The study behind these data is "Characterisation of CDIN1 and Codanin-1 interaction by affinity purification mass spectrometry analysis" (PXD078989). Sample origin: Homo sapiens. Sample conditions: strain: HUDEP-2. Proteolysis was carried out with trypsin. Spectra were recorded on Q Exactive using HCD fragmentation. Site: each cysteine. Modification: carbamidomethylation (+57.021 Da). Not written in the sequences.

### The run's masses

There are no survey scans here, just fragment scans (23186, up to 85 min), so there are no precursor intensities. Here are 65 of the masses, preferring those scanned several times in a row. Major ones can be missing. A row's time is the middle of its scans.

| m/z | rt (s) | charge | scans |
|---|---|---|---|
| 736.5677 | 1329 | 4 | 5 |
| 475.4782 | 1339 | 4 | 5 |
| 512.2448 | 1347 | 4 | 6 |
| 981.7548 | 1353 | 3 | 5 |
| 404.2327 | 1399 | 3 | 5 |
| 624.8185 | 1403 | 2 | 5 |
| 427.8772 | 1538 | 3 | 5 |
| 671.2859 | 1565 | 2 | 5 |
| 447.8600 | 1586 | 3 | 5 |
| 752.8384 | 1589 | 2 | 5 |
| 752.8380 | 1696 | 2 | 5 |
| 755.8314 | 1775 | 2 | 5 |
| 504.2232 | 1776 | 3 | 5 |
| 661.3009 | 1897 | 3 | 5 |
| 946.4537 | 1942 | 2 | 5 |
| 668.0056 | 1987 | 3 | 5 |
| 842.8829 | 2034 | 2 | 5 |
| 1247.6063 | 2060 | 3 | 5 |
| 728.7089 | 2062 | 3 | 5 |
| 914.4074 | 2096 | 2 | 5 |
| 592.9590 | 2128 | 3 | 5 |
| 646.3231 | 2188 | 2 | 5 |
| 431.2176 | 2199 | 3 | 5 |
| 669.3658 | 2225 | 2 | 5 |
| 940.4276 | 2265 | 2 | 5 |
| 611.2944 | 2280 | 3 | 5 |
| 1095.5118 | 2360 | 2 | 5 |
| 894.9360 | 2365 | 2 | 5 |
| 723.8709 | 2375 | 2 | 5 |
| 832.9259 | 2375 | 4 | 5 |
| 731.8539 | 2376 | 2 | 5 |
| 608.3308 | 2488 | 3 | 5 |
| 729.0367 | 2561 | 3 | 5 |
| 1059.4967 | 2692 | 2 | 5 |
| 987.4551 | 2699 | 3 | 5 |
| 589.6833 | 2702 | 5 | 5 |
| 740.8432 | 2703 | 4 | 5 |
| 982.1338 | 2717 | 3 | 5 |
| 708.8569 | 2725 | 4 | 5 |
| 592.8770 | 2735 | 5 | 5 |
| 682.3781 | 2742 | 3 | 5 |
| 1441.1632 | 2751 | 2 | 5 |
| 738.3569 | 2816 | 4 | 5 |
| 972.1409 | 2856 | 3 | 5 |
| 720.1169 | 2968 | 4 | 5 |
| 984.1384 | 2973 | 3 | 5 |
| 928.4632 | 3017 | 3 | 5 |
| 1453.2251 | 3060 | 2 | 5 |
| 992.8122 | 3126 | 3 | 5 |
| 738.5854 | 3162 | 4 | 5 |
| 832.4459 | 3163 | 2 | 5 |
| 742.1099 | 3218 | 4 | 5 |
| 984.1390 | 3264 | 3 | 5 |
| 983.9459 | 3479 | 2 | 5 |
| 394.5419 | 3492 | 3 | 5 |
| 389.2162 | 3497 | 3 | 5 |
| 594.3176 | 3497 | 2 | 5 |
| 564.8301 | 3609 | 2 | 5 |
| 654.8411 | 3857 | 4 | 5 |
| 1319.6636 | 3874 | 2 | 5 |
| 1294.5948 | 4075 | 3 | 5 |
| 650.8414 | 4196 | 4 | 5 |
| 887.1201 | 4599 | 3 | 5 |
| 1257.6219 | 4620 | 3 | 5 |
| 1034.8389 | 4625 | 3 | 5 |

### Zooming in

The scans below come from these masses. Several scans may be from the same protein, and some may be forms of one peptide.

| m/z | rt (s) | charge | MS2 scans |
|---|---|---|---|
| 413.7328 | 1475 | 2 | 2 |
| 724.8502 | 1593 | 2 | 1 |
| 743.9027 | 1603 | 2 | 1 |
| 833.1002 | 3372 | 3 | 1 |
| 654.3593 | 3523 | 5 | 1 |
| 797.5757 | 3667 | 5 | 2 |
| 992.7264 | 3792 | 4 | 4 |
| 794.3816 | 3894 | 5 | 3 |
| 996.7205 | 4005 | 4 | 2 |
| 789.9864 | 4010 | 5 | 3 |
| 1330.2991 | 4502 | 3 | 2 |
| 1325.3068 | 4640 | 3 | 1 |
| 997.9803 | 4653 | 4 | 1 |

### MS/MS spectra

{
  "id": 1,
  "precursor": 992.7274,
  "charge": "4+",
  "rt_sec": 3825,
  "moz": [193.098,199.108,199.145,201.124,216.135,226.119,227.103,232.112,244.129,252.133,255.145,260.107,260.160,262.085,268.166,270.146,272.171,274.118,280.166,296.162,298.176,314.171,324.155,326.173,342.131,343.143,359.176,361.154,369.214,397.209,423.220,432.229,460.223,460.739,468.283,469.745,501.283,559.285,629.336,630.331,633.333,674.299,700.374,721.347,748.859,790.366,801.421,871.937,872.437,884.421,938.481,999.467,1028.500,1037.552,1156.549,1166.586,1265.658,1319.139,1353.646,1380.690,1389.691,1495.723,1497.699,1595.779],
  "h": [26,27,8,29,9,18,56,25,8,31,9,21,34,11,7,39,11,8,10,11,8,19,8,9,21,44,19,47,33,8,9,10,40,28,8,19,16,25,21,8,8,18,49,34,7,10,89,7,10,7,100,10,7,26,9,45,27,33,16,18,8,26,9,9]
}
Peak identities: none made
Call: not identified

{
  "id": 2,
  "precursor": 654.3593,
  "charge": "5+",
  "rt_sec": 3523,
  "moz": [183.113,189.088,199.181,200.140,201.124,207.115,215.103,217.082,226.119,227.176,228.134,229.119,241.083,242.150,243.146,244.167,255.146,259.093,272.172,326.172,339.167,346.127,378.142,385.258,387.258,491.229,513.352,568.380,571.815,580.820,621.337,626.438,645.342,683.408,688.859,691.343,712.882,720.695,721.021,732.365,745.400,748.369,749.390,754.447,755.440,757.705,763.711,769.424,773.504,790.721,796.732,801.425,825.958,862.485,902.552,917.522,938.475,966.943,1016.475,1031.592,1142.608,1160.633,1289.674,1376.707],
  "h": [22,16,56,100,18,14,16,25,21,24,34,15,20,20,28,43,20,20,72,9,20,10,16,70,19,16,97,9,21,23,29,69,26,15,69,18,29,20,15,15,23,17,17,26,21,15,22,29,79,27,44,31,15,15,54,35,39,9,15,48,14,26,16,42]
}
Peak identities: 272.172 [y2] | 385.258 [y3] | 513.352 [y4] | 626.438 [y5] | 773.504 [y6] | 387.258 [y6++] | 902.552 [y7] | 1031.592 [y8] | 1160.633 [y9] | 580.820 [y9++] | 1289.674 [y10] | 645.342 [y10++] | 1376.707 [y11] | 688.859 [y11++] | 745.400 [y12++] | 227.176 [b2] | 568.380 [b5] | 683.408 [b6] | 754.447 [b7] | 712.882 [b12++] | 769.424 [b13++] | 255.146 [y2-NH3] | 571.815 [y9-H2O++] | 199.181 [a2] | 183.113 [IS-H2O internal] | 189.088 [SE-CO internal] | 200.140 [LN-CO internal] | 201.124 [IS internal] | 215.103 [VD internal] | 217.082 [SE internal] | 228.134 [LN internal] | 241.083 [EE-H2O internal] | 242.150 [IQ internal] | 243.146 [NK internal] | 259.093 [EE internal] | 346.127 [SEE internal]
Call: LLNKVDAYIQEHLLQISEEEEFLKLPR
Match probability: 99%

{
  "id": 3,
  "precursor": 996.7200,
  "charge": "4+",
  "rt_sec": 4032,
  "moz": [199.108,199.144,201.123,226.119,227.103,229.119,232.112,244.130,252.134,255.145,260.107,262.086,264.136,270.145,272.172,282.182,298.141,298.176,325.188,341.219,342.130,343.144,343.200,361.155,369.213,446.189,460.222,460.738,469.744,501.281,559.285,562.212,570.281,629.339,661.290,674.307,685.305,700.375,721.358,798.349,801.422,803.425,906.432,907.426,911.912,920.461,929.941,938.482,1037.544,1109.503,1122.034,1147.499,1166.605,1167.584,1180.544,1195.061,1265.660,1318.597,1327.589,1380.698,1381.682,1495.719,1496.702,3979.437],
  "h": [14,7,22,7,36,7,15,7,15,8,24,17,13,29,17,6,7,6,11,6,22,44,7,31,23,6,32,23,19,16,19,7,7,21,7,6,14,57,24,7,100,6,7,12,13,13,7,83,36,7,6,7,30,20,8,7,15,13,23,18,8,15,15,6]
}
Peak identities: 272.172 [y2] | 501.281 [y4] | 629.339 [y5] | 700.375 [y6] | 801.422 [y7] | 938.482 [y8] | 469.744 [y8++] | 1037.544 [y9] | 1166.605 [y10] | 1265.660 [y11] | 1380.698 [y12] | 1495.719 [y13] | 721.358 [y18+++] | 1195.061 [y20++] | 1109.503 [y28+++] | 201.123 [b2] | 361.155 [b3] | 460.222 [b4] | 559.285 [b5] | 570.281 [b10++] | 685.305 [b12++] | 798.349 [b14++] | 911.912 [b16++] | 255.145 [y2-NH3] | 920.461 [y8-H2O] | 460.738 [y8-H2O++] | 343.144 [b3-H2O] | 906.432 [b8-H2O] | 199.108 [PE-CO internal] | 199.144 [VV internal] | 226.119 [QP internal] | 227.103 [PE internal] | 229.119 [EV internal] | 232.112 [CV-CO internal] | 244.130 [KD internal] | 260.107 [CV internal] | 262.086 [TC internal] | 342.130 [DPE internal] | 446.189 [SKDD internal]
Call: VTCVVVDISKDDPEVQFSWFVDDVEVHTAQTQPR with a potassium ion in place of a proton (+37.956 Da); the site is not settled
Match probability: 90%

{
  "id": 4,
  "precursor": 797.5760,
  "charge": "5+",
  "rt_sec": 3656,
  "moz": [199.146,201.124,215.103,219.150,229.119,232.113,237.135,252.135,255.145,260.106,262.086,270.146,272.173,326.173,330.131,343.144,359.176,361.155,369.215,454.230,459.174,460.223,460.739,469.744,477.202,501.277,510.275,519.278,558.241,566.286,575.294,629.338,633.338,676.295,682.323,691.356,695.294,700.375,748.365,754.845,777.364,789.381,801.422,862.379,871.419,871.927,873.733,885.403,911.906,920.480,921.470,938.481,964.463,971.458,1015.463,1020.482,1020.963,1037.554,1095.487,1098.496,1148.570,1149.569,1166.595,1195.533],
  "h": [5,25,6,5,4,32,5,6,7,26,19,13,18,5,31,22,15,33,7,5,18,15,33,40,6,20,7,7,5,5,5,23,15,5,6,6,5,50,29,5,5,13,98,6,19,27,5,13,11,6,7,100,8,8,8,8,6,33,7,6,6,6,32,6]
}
Same neutral mass as scan 3, in a different charge state, but 6 min earlier. A modification may sit on another residue here, which would move the fragments between the two sites. The peaks in common include that scan's y4, y5, y6, y7, y8, y8++, y9 and y10.
Peak identities: 272.173 [y2] | 501.277 [y4] | 629.338 [y5] | 700.375 [y6] | 801.422 [y7] | 938.481 [y8] | 469.744 [y8++] | 1037.554 [y9] | 519.278 [y9++] | 1166.595 [y10] | 633.338 [y11++] | 748.365 [y13++] | 871.419 [y15++] | 964.463 [y16++] | 201.124 [b2] | 361.155 [b3] | 460.223 [b4] | 911.906 [b16++] | 1195.533 [b20++] | 1095.487 [b28+++] | 255.145 [y2-NH3] | 920.480 [y8-H2O] | 460.739 [y8-H2O++] | 510.275 [y9-H2O++] | 1148.570 [y10-H2O] | 1149.569 [y10-NH3] | 575.294 [y10-NH3++] | 789.381 [y14-NH3++] | 343.144 [b3-H2O] | 676.295 [b12-H2O++] | 199.146 [VV internal] | 215.103 [VD internal] | 229.119 [EV internal] | 232.113 [CV-CO internal] | 237.135 [VH internal] | 260.106 [CV internal] | 262.086 [TC internal] | 326.173 [PEV internal] | 330.131 [VDD internal] | 359.176 [CVV internal] | 454.230 [PEVQ internal] | 459.174 [DDVE internal] | 477.202 [FVDD internal] | 871.927 [y15++ isotope]
Call: VTCVVVDISKDDPEVQFSWFVDDVEVHTAQTQPR with a calcium ion in place of two protons (+37.947 Da); the site is not settled
Match probability: 90%

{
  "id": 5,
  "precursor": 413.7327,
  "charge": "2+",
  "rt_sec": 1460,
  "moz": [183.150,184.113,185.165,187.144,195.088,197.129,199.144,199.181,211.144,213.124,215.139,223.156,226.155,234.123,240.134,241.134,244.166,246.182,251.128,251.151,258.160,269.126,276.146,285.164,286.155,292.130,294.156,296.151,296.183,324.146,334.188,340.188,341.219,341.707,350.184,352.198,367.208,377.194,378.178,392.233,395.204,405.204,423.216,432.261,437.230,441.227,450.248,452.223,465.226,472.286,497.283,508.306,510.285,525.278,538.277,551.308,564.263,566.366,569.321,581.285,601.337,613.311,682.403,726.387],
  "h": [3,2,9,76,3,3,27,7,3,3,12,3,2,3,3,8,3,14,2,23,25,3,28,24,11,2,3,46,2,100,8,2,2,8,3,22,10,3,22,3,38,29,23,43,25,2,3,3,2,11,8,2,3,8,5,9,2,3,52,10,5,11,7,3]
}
Peak identities: 432.261 [y3] | 569.321 [y4] | 285.164 [y4++] | 682.403 [y5] | 341.707 [y5++] | 395.204 [b4] | 551.308 [y4-H2O] | 240.134 [b3-H2O] | 377.194 [b4-H2O] | 367.208 [a4] | 423.216 [HVW internal]
Call: GSLHVWK
Match probability: 60%

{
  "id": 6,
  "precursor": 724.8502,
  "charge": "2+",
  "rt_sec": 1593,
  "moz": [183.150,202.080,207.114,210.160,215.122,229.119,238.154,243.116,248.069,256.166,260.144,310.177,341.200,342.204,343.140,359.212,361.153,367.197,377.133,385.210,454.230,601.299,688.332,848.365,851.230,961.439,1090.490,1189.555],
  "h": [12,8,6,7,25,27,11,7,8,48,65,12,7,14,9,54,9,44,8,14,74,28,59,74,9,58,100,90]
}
Peak identities: 310.177 [y2] | 367.197 [y3] | 454.230 [y4] | 601.299 [y5] | 688.332 [y6] | 848.365 [y7] | 961.439 [y8] | 1090.490 [y9] | 1189.555 [y10] | 260.144 [b2] | 359.212 [b3] | 243.116 [b2-NH3] | 341.200 [b3-H2O] | 229.119 [VE internal] | 248.069 [CS internal] | 342.204 [VEL internal] | 361.153 [LCS internal]
Call: MKVELCSFSGYK
Match probability: 99%

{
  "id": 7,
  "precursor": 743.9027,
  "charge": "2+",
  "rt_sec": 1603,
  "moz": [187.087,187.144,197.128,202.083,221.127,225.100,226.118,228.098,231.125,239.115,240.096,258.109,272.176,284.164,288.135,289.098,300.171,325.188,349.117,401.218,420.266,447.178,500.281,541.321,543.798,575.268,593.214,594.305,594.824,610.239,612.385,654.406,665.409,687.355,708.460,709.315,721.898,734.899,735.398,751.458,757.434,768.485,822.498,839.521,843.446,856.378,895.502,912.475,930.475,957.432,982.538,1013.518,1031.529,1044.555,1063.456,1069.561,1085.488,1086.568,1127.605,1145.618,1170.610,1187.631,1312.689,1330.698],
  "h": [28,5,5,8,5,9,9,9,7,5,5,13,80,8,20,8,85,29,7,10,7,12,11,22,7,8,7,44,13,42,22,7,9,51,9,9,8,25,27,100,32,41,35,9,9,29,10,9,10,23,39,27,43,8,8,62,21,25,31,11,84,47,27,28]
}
Peak identities: 768.485 [y6] | 839.521 [y7] | 420.266 [y7++] | 500.281 [y8++] | 1086.568 [y9] | 543.798 [y9++] | 1187.631 [y10] | 687.355 [y11++] | 300.171 [b2] | 401.218 [b3] | 1312.689 [b11] | 541.321 [y4-NH3] | 654.406 [y5-NH3] | 751.458 [y6-NH3] | 822.498 [y7-NH3] | 982.538 [y8-NH3] | 1069.561 [y9-NH3] | 1170.610 [y10-NH3] | 272.176 [a2] | 734.899 [p-H2O++] | 735.398 [p-NH3++] | 288.135 [WT internal] | 325.188 [PLN internal] | 349.117 [TSC internal]
Call: LWTSCAPLNIRR
Match probability: 99%

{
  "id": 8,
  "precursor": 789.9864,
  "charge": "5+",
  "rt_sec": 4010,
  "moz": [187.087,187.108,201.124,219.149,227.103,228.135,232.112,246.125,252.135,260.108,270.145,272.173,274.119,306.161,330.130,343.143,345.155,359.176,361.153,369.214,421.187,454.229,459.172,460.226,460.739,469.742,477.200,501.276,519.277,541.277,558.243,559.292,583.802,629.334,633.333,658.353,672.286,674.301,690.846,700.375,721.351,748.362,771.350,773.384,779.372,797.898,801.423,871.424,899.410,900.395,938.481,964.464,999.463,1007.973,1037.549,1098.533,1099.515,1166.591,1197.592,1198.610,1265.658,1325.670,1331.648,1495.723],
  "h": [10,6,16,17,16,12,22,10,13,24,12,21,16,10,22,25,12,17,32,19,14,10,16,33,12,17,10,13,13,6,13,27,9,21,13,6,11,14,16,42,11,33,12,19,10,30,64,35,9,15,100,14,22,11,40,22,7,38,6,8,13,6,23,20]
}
Against scan 4, this peptide measures about 37.95 Da lighter. Recurring here: that scan's y8++, y9, y9++, y10, y11++, y13++, y15++ and y16++.
Peak identities: 272.173 [y2] | 501.276 [y4] | 629.334 [y5] | 700.375 [y6] | 801.423 [y7] | 938.481 [y8] | 469.742 [y8++] | 1037.549 [y9] | 519.277 [y9++] | 1166.591 [y10] | 583.802 [y10++] | 1265.658 [y11] | 633.333 [y11++] | 690.846 [y12++] | 1495.723 [y13] | 748.362 [y13++] | 797.898 [y14++] | 871.424 [y15++] | 964.464 [y16++] | 1007.973 [y17++] | 721.351 [y18+++] | 201.124 [b2] | 361.153 [b3] | 460.226 [b4] | 559.292 [b5] | 658.353 [b6] | 773.384 [b7] | 1331.648 [b12] | 779.372 [b14++] | 306.161 [y5-H2O++] | 460.739 [y8-H2O++] | 999.463 [y17-NH3++] | 343.143 [b3-H2O] | 541.277 [b5-H2O] | 1198.610 [b11-H2O] | 227.103 [PE internal] | 228.135 [VQ internal] | 232.112 [CV-CO internal] | 246.125 [SW-CO internal] | 260.108 [CV internal] | 274.119 [SW internal] | 330.130 [VDD internal] | 359.176 [CVV internal] | 421.187 [FSW internal] | 454.229 [PEVQ internal] | 459.172 [DDVE internal] | 477.200 [FVDD internal]
Call: VTCVVVDISKDDPEVQFSWFVDDVEVHTAQTQPR
Match probability: 99%

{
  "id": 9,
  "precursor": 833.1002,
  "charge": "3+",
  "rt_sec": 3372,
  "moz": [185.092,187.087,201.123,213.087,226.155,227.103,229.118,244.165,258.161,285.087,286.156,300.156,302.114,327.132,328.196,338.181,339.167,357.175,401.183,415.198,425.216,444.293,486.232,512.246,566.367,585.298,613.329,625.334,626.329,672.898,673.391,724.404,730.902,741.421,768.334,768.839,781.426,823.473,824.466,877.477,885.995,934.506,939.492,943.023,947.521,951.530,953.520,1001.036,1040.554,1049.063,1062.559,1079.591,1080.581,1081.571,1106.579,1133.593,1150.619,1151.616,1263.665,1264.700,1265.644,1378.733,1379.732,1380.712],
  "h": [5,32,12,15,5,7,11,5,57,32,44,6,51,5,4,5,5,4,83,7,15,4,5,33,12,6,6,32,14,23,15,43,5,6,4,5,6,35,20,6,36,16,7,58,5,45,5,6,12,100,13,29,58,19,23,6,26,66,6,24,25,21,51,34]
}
Peak identities: 444.293 [y4] | 947.521 [y8] | 672.898 [y11++] | 885.995 [y15++] | 943.023 [y16++] | 1049.063 [y18++] | 1106.579 [y19++] | 286.156 [b2] | 401.183 [b3] | 328.196 [y3-NH3] | 877.477 [y15-NH3++] | 934.506 [y16-NH3++] | 1040.554 [y18-NH3++] | 258.161 [a2] | 327.132 [PDN internal] | 357.175 [QID internal]
Call: VWDPDNPLTDRQIDQFLVVAR
Match probability: 90%

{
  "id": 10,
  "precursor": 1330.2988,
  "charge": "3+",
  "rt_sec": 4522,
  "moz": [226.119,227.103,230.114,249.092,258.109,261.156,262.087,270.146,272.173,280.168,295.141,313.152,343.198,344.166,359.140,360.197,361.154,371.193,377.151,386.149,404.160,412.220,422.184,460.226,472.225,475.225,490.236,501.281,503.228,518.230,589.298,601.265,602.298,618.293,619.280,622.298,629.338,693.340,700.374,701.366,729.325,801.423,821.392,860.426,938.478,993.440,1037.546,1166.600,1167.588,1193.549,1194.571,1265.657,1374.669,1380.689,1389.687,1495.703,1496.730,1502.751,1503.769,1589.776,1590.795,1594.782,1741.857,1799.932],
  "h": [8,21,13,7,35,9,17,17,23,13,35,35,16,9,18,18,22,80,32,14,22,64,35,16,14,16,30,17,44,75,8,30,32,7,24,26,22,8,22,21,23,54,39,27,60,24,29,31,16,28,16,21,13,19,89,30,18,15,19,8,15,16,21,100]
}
Compared with scan 8, the neutral mass is about 42.98 Da heavier. The peaks in common include that scan's y5, y6, y7, y8, y9, y10, y11 and y13.
Peak identities: 272.173 [y2] | 501.281 [y4] | 629.338 [y5] | 700.374 [y6] | 801.423 [y7] | 938.478 [y8] | 1037.546 [y9] | 1166.600 [y10] | 1265.657 [y11] | 1380.689 [y12] | 1495.703 [y13] | 1594.782 [y14] | 1741.857 [y15] | 404.160 [b3] | 503.228 [b4] | 602.298 [b5] | 701.366 [b6] | 1374.669 [b12] | 226.119 [b2-H2O] | 386.149 [b3-H2O] | 361.154 [TCV internal] | 460.226 [TCVV internal]
Call: [+43.0058]-VTCVVVDISKDDPEVQFSWFVDDVEVHTAQTQPR
Match probability: 85%

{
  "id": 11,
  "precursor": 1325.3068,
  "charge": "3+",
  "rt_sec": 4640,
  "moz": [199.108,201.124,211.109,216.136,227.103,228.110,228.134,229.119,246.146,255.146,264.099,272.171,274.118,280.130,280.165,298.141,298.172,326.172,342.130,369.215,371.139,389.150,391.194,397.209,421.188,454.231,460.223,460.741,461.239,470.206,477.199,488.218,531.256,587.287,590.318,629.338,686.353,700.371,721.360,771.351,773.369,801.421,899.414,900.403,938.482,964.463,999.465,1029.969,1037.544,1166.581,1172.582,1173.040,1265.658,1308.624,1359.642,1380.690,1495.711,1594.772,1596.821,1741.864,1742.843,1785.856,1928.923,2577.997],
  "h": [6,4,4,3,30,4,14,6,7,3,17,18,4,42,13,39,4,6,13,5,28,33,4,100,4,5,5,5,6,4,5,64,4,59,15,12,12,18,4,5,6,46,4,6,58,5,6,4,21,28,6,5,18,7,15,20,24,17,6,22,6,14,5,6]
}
Relative to scan 8, this peptide measures about 28.00 Da heavier. The peaks in common include scan 8's y6, y7, y8, y9, y10, y11, y13 and y16++. Shifted by that mass: scan 8's b3 to 389.150, b4 to 488.218, b5 to 587.287, b6 to 686.353, b12 to 1359.642.
Peak identities: 272.171 [y2] | 629.338 [y5] | 700.371 [y6] | 801.421 [y7] | 938.482 [y8] | 1037.544 [y9] | 1166.581 [y10] | 1265.658 [y11] | 1380.690 [y12] | 1495.711 [y13] | 1594.772 [y14] | 1741.864 [y15] | 964.463 [y16++] | 229.119 [b2] | 389.150 [b3] | 488.218 [b4] | 587.287 [b5] | 686.353 [b6] | 1359.642 [b12] | 255.146 [y2-NH3] | 460.741 [y8-H2O++] | 461.239 [y8-NH3++] | 999.465 [y17-NH3++] | 211.109 [b2-H2O] | 371.139 [b3-H2O] | 470.206 [b4-H2O] | 201.124 [a2] | 460.223 [a4] | 199.108 [PE-CO internal] | 216.136 [SK internal] | 227.103 [PE internal] | 228.134 [VQ internal] | 274.118 [SW internal] | 326.172 [PEV internal] | 342.130 [DPE internal] | 421.188 [FSW internal] | 454.231 [PEVQ internal] | 477.199 [FVDD internal]
Call: [+27.9949]-VTCVVVDISKDDPEVQFSWFVDDVEVHTAQTQPR
Match probability: 75%
Other candidates: VT[+27.9949]CVVVDISKDDPEVQFSWFVDDVEVHTAQTQPR, probability 15%

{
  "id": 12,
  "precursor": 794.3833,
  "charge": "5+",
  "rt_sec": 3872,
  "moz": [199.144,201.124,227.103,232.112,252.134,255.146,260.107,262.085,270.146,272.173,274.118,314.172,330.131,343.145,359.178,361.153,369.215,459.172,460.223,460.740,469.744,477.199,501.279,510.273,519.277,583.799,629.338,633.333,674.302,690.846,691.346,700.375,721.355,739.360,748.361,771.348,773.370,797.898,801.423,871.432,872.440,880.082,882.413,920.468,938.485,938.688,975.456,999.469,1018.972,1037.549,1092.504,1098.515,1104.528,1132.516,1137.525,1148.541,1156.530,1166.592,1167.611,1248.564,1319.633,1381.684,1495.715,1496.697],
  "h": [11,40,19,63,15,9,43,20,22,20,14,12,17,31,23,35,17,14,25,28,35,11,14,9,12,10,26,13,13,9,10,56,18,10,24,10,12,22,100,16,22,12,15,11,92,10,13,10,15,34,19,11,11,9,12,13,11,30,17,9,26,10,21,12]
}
Peak identities: none made
Call: no reliable match

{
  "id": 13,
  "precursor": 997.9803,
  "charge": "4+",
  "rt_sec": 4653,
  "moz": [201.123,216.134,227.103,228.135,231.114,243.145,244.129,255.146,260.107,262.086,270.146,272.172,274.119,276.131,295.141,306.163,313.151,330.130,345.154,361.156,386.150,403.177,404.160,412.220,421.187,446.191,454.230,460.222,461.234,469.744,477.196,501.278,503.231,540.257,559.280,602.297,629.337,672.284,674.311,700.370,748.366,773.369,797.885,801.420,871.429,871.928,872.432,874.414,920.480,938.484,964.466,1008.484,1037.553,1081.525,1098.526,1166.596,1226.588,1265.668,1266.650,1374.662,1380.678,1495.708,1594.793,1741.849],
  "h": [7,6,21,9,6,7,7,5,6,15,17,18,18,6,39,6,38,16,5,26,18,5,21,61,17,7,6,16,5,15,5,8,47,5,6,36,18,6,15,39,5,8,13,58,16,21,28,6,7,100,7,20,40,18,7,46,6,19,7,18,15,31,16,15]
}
The same neutral mass as scan 10, at another charge, but 2 min later. Recurring here: that scan's y8, y9, y10, y11, y12, y13, y14 and y15.
Peak identities: 272.172 [y2] | 501.278 [y4] | 629.337 [y5] | 700.370 [y6] | 801.420 [y7] | 938.484 [y8] | 469.744 [y8++] | 1037.553 [y9] | 1166.596 [y10] | 1265.668 [y11] | 1380.678 [y12] | 1495.708 [y13] | 748.366 [y13++] | 1594.793 [y14] | 797.885 [y14++] | 1741.849 [y15] | 871.429 [y15++] | 964.466 [y16++] | 1081.525 [y18++] | 872.432 [y22+++] | 244.129 [b2] | 404.160 [b3] | 503.231 [b4] | 602.297 [b5] | 1374.662 [b12] | 255.146 [y2-NH3] | 306.163 [y5-H2O++] | 920.480 [y8-H2O] | 461.234 [y8-NH3++] | 386.150 [b3-H2O] | 216.134 [a2] | 201.123 [IS internal] | 227.103 [PE internal] | 228.135 [VQ internal] | 260.107 [CV internal] | 262.086 [TC internal] | 274.119 [SW internal] | 330.130 [VDD internal] | 361.156 [TCV internal] | 403.177 [FSW-H2O internal] | 421.187 [FSW internal] | 446.191 [SKDD internal] | 454.230 [PEVQ internal] | 460.222 [TCVV internal] | 477.196 [FVDD internal] | 871.928 [y15++ isotope]
Call: [+43.0058]-VTCVVVDISKDDPEVQFSWFVDDVEVHTAQTQPR
Match probability: 85%

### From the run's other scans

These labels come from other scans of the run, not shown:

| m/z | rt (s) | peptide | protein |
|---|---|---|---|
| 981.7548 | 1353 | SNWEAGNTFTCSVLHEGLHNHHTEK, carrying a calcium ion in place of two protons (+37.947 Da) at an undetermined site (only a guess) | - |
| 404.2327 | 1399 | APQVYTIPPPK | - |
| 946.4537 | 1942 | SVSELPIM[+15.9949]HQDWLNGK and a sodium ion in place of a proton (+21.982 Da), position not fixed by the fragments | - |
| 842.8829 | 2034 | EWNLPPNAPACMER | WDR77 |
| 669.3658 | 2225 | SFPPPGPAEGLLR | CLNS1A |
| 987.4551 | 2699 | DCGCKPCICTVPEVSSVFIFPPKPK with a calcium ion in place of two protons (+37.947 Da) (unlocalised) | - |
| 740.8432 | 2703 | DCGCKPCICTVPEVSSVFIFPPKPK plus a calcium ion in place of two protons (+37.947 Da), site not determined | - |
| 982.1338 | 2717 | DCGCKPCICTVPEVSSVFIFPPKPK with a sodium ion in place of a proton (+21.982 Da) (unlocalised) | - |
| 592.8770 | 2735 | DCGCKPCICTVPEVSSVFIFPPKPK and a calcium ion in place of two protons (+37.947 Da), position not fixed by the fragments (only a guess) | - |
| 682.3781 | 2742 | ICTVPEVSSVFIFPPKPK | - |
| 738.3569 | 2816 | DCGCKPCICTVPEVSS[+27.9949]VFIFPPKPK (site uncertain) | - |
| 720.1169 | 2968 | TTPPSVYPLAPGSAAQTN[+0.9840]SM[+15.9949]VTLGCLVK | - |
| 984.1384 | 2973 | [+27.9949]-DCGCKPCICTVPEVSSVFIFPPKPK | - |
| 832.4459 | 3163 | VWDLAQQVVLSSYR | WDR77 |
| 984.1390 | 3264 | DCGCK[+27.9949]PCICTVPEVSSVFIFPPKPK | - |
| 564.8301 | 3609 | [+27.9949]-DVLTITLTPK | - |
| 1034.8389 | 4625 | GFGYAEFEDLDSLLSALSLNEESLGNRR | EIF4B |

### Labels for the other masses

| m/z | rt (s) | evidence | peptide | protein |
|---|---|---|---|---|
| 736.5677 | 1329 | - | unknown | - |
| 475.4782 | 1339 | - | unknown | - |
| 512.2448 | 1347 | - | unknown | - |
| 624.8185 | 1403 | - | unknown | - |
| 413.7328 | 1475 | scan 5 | GSLHVWK (uncertain) | - |
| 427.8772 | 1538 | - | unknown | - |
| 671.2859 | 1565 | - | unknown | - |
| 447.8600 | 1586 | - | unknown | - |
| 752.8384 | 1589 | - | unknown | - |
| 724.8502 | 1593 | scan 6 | MKVELCSFSGYK | RPL24 |
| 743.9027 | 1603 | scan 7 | LWTSCAPLNIRR | IVNS1ABP |
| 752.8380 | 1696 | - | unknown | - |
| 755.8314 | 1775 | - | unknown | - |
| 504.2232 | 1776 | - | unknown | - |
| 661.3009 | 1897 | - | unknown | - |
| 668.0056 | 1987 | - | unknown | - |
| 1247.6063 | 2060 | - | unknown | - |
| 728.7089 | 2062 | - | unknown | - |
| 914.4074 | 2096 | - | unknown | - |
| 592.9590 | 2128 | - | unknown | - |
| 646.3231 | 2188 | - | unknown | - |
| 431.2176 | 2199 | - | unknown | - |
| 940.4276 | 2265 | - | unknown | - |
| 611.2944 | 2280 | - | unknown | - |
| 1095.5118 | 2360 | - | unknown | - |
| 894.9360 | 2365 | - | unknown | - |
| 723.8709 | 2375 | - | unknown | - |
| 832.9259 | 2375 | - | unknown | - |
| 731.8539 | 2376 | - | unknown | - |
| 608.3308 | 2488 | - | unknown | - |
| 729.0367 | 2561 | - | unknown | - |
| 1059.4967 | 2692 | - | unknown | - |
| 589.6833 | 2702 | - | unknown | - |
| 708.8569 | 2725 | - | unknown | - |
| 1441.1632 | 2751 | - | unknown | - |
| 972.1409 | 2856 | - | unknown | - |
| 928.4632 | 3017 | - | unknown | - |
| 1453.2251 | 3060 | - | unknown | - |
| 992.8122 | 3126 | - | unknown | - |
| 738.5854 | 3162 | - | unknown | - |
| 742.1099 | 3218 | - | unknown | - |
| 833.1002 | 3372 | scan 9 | VWDPDNPLTDRQIDQFLVVAR | MTA2 |
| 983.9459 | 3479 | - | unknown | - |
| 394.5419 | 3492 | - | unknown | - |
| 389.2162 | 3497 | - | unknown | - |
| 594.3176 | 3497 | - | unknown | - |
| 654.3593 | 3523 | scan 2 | LLNKVDAYIQEHLLQISEEEEFLKLPR | IVNS1ABP |
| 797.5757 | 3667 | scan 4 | VTCVVVDISKDDPEVQFSWFVDDVEVHTAQTQPR with a calcium ion in place of two protons (+37.947 Da); the site is not settled | - |
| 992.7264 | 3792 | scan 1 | unknown | - |
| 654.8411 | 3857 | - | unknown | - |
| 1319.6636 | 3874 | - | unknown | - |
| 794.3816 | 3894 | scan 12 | unknown | - |
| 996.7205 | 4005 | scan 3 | VTCVVVDISKDDPEVQFSWFVDDVEVHTAQTQPR with a potassium ion in place of a proton (+37.956 Da) (unlocalised) | - |
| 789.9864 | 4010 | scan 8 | VTCVVVDISKDDPEVQFSWFVDDVEVHTAQTQPR | - |
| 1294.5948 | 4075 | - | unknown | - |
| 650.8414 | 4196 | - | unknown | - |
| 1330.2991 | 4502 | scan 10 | [+43.0058]-VTCVVVDISKDDPEVQFSWFVDDVEVHTAQTQPR | - |
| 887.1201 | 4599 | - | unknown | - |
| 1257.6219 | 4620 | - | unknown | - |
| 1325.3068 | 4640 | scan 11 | [+27.9949]-VTCVVVDISKDDPEVQFSWFVDDVEVHTAQTQPR (site uncertain) | - |
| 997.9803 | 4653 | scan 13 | [+43.0058]-VTCVVVDISKDDPEVQFSWFVDDVEVHTAQTQPR | - |

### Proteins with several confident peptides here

- Scans 2 and 7: 2 peptides of Influenza virus NS1A-binding protein (IVNS1ABP, Q9Y6Y0). These scans cover residues 149-175 and 491-502 of its 642 residues.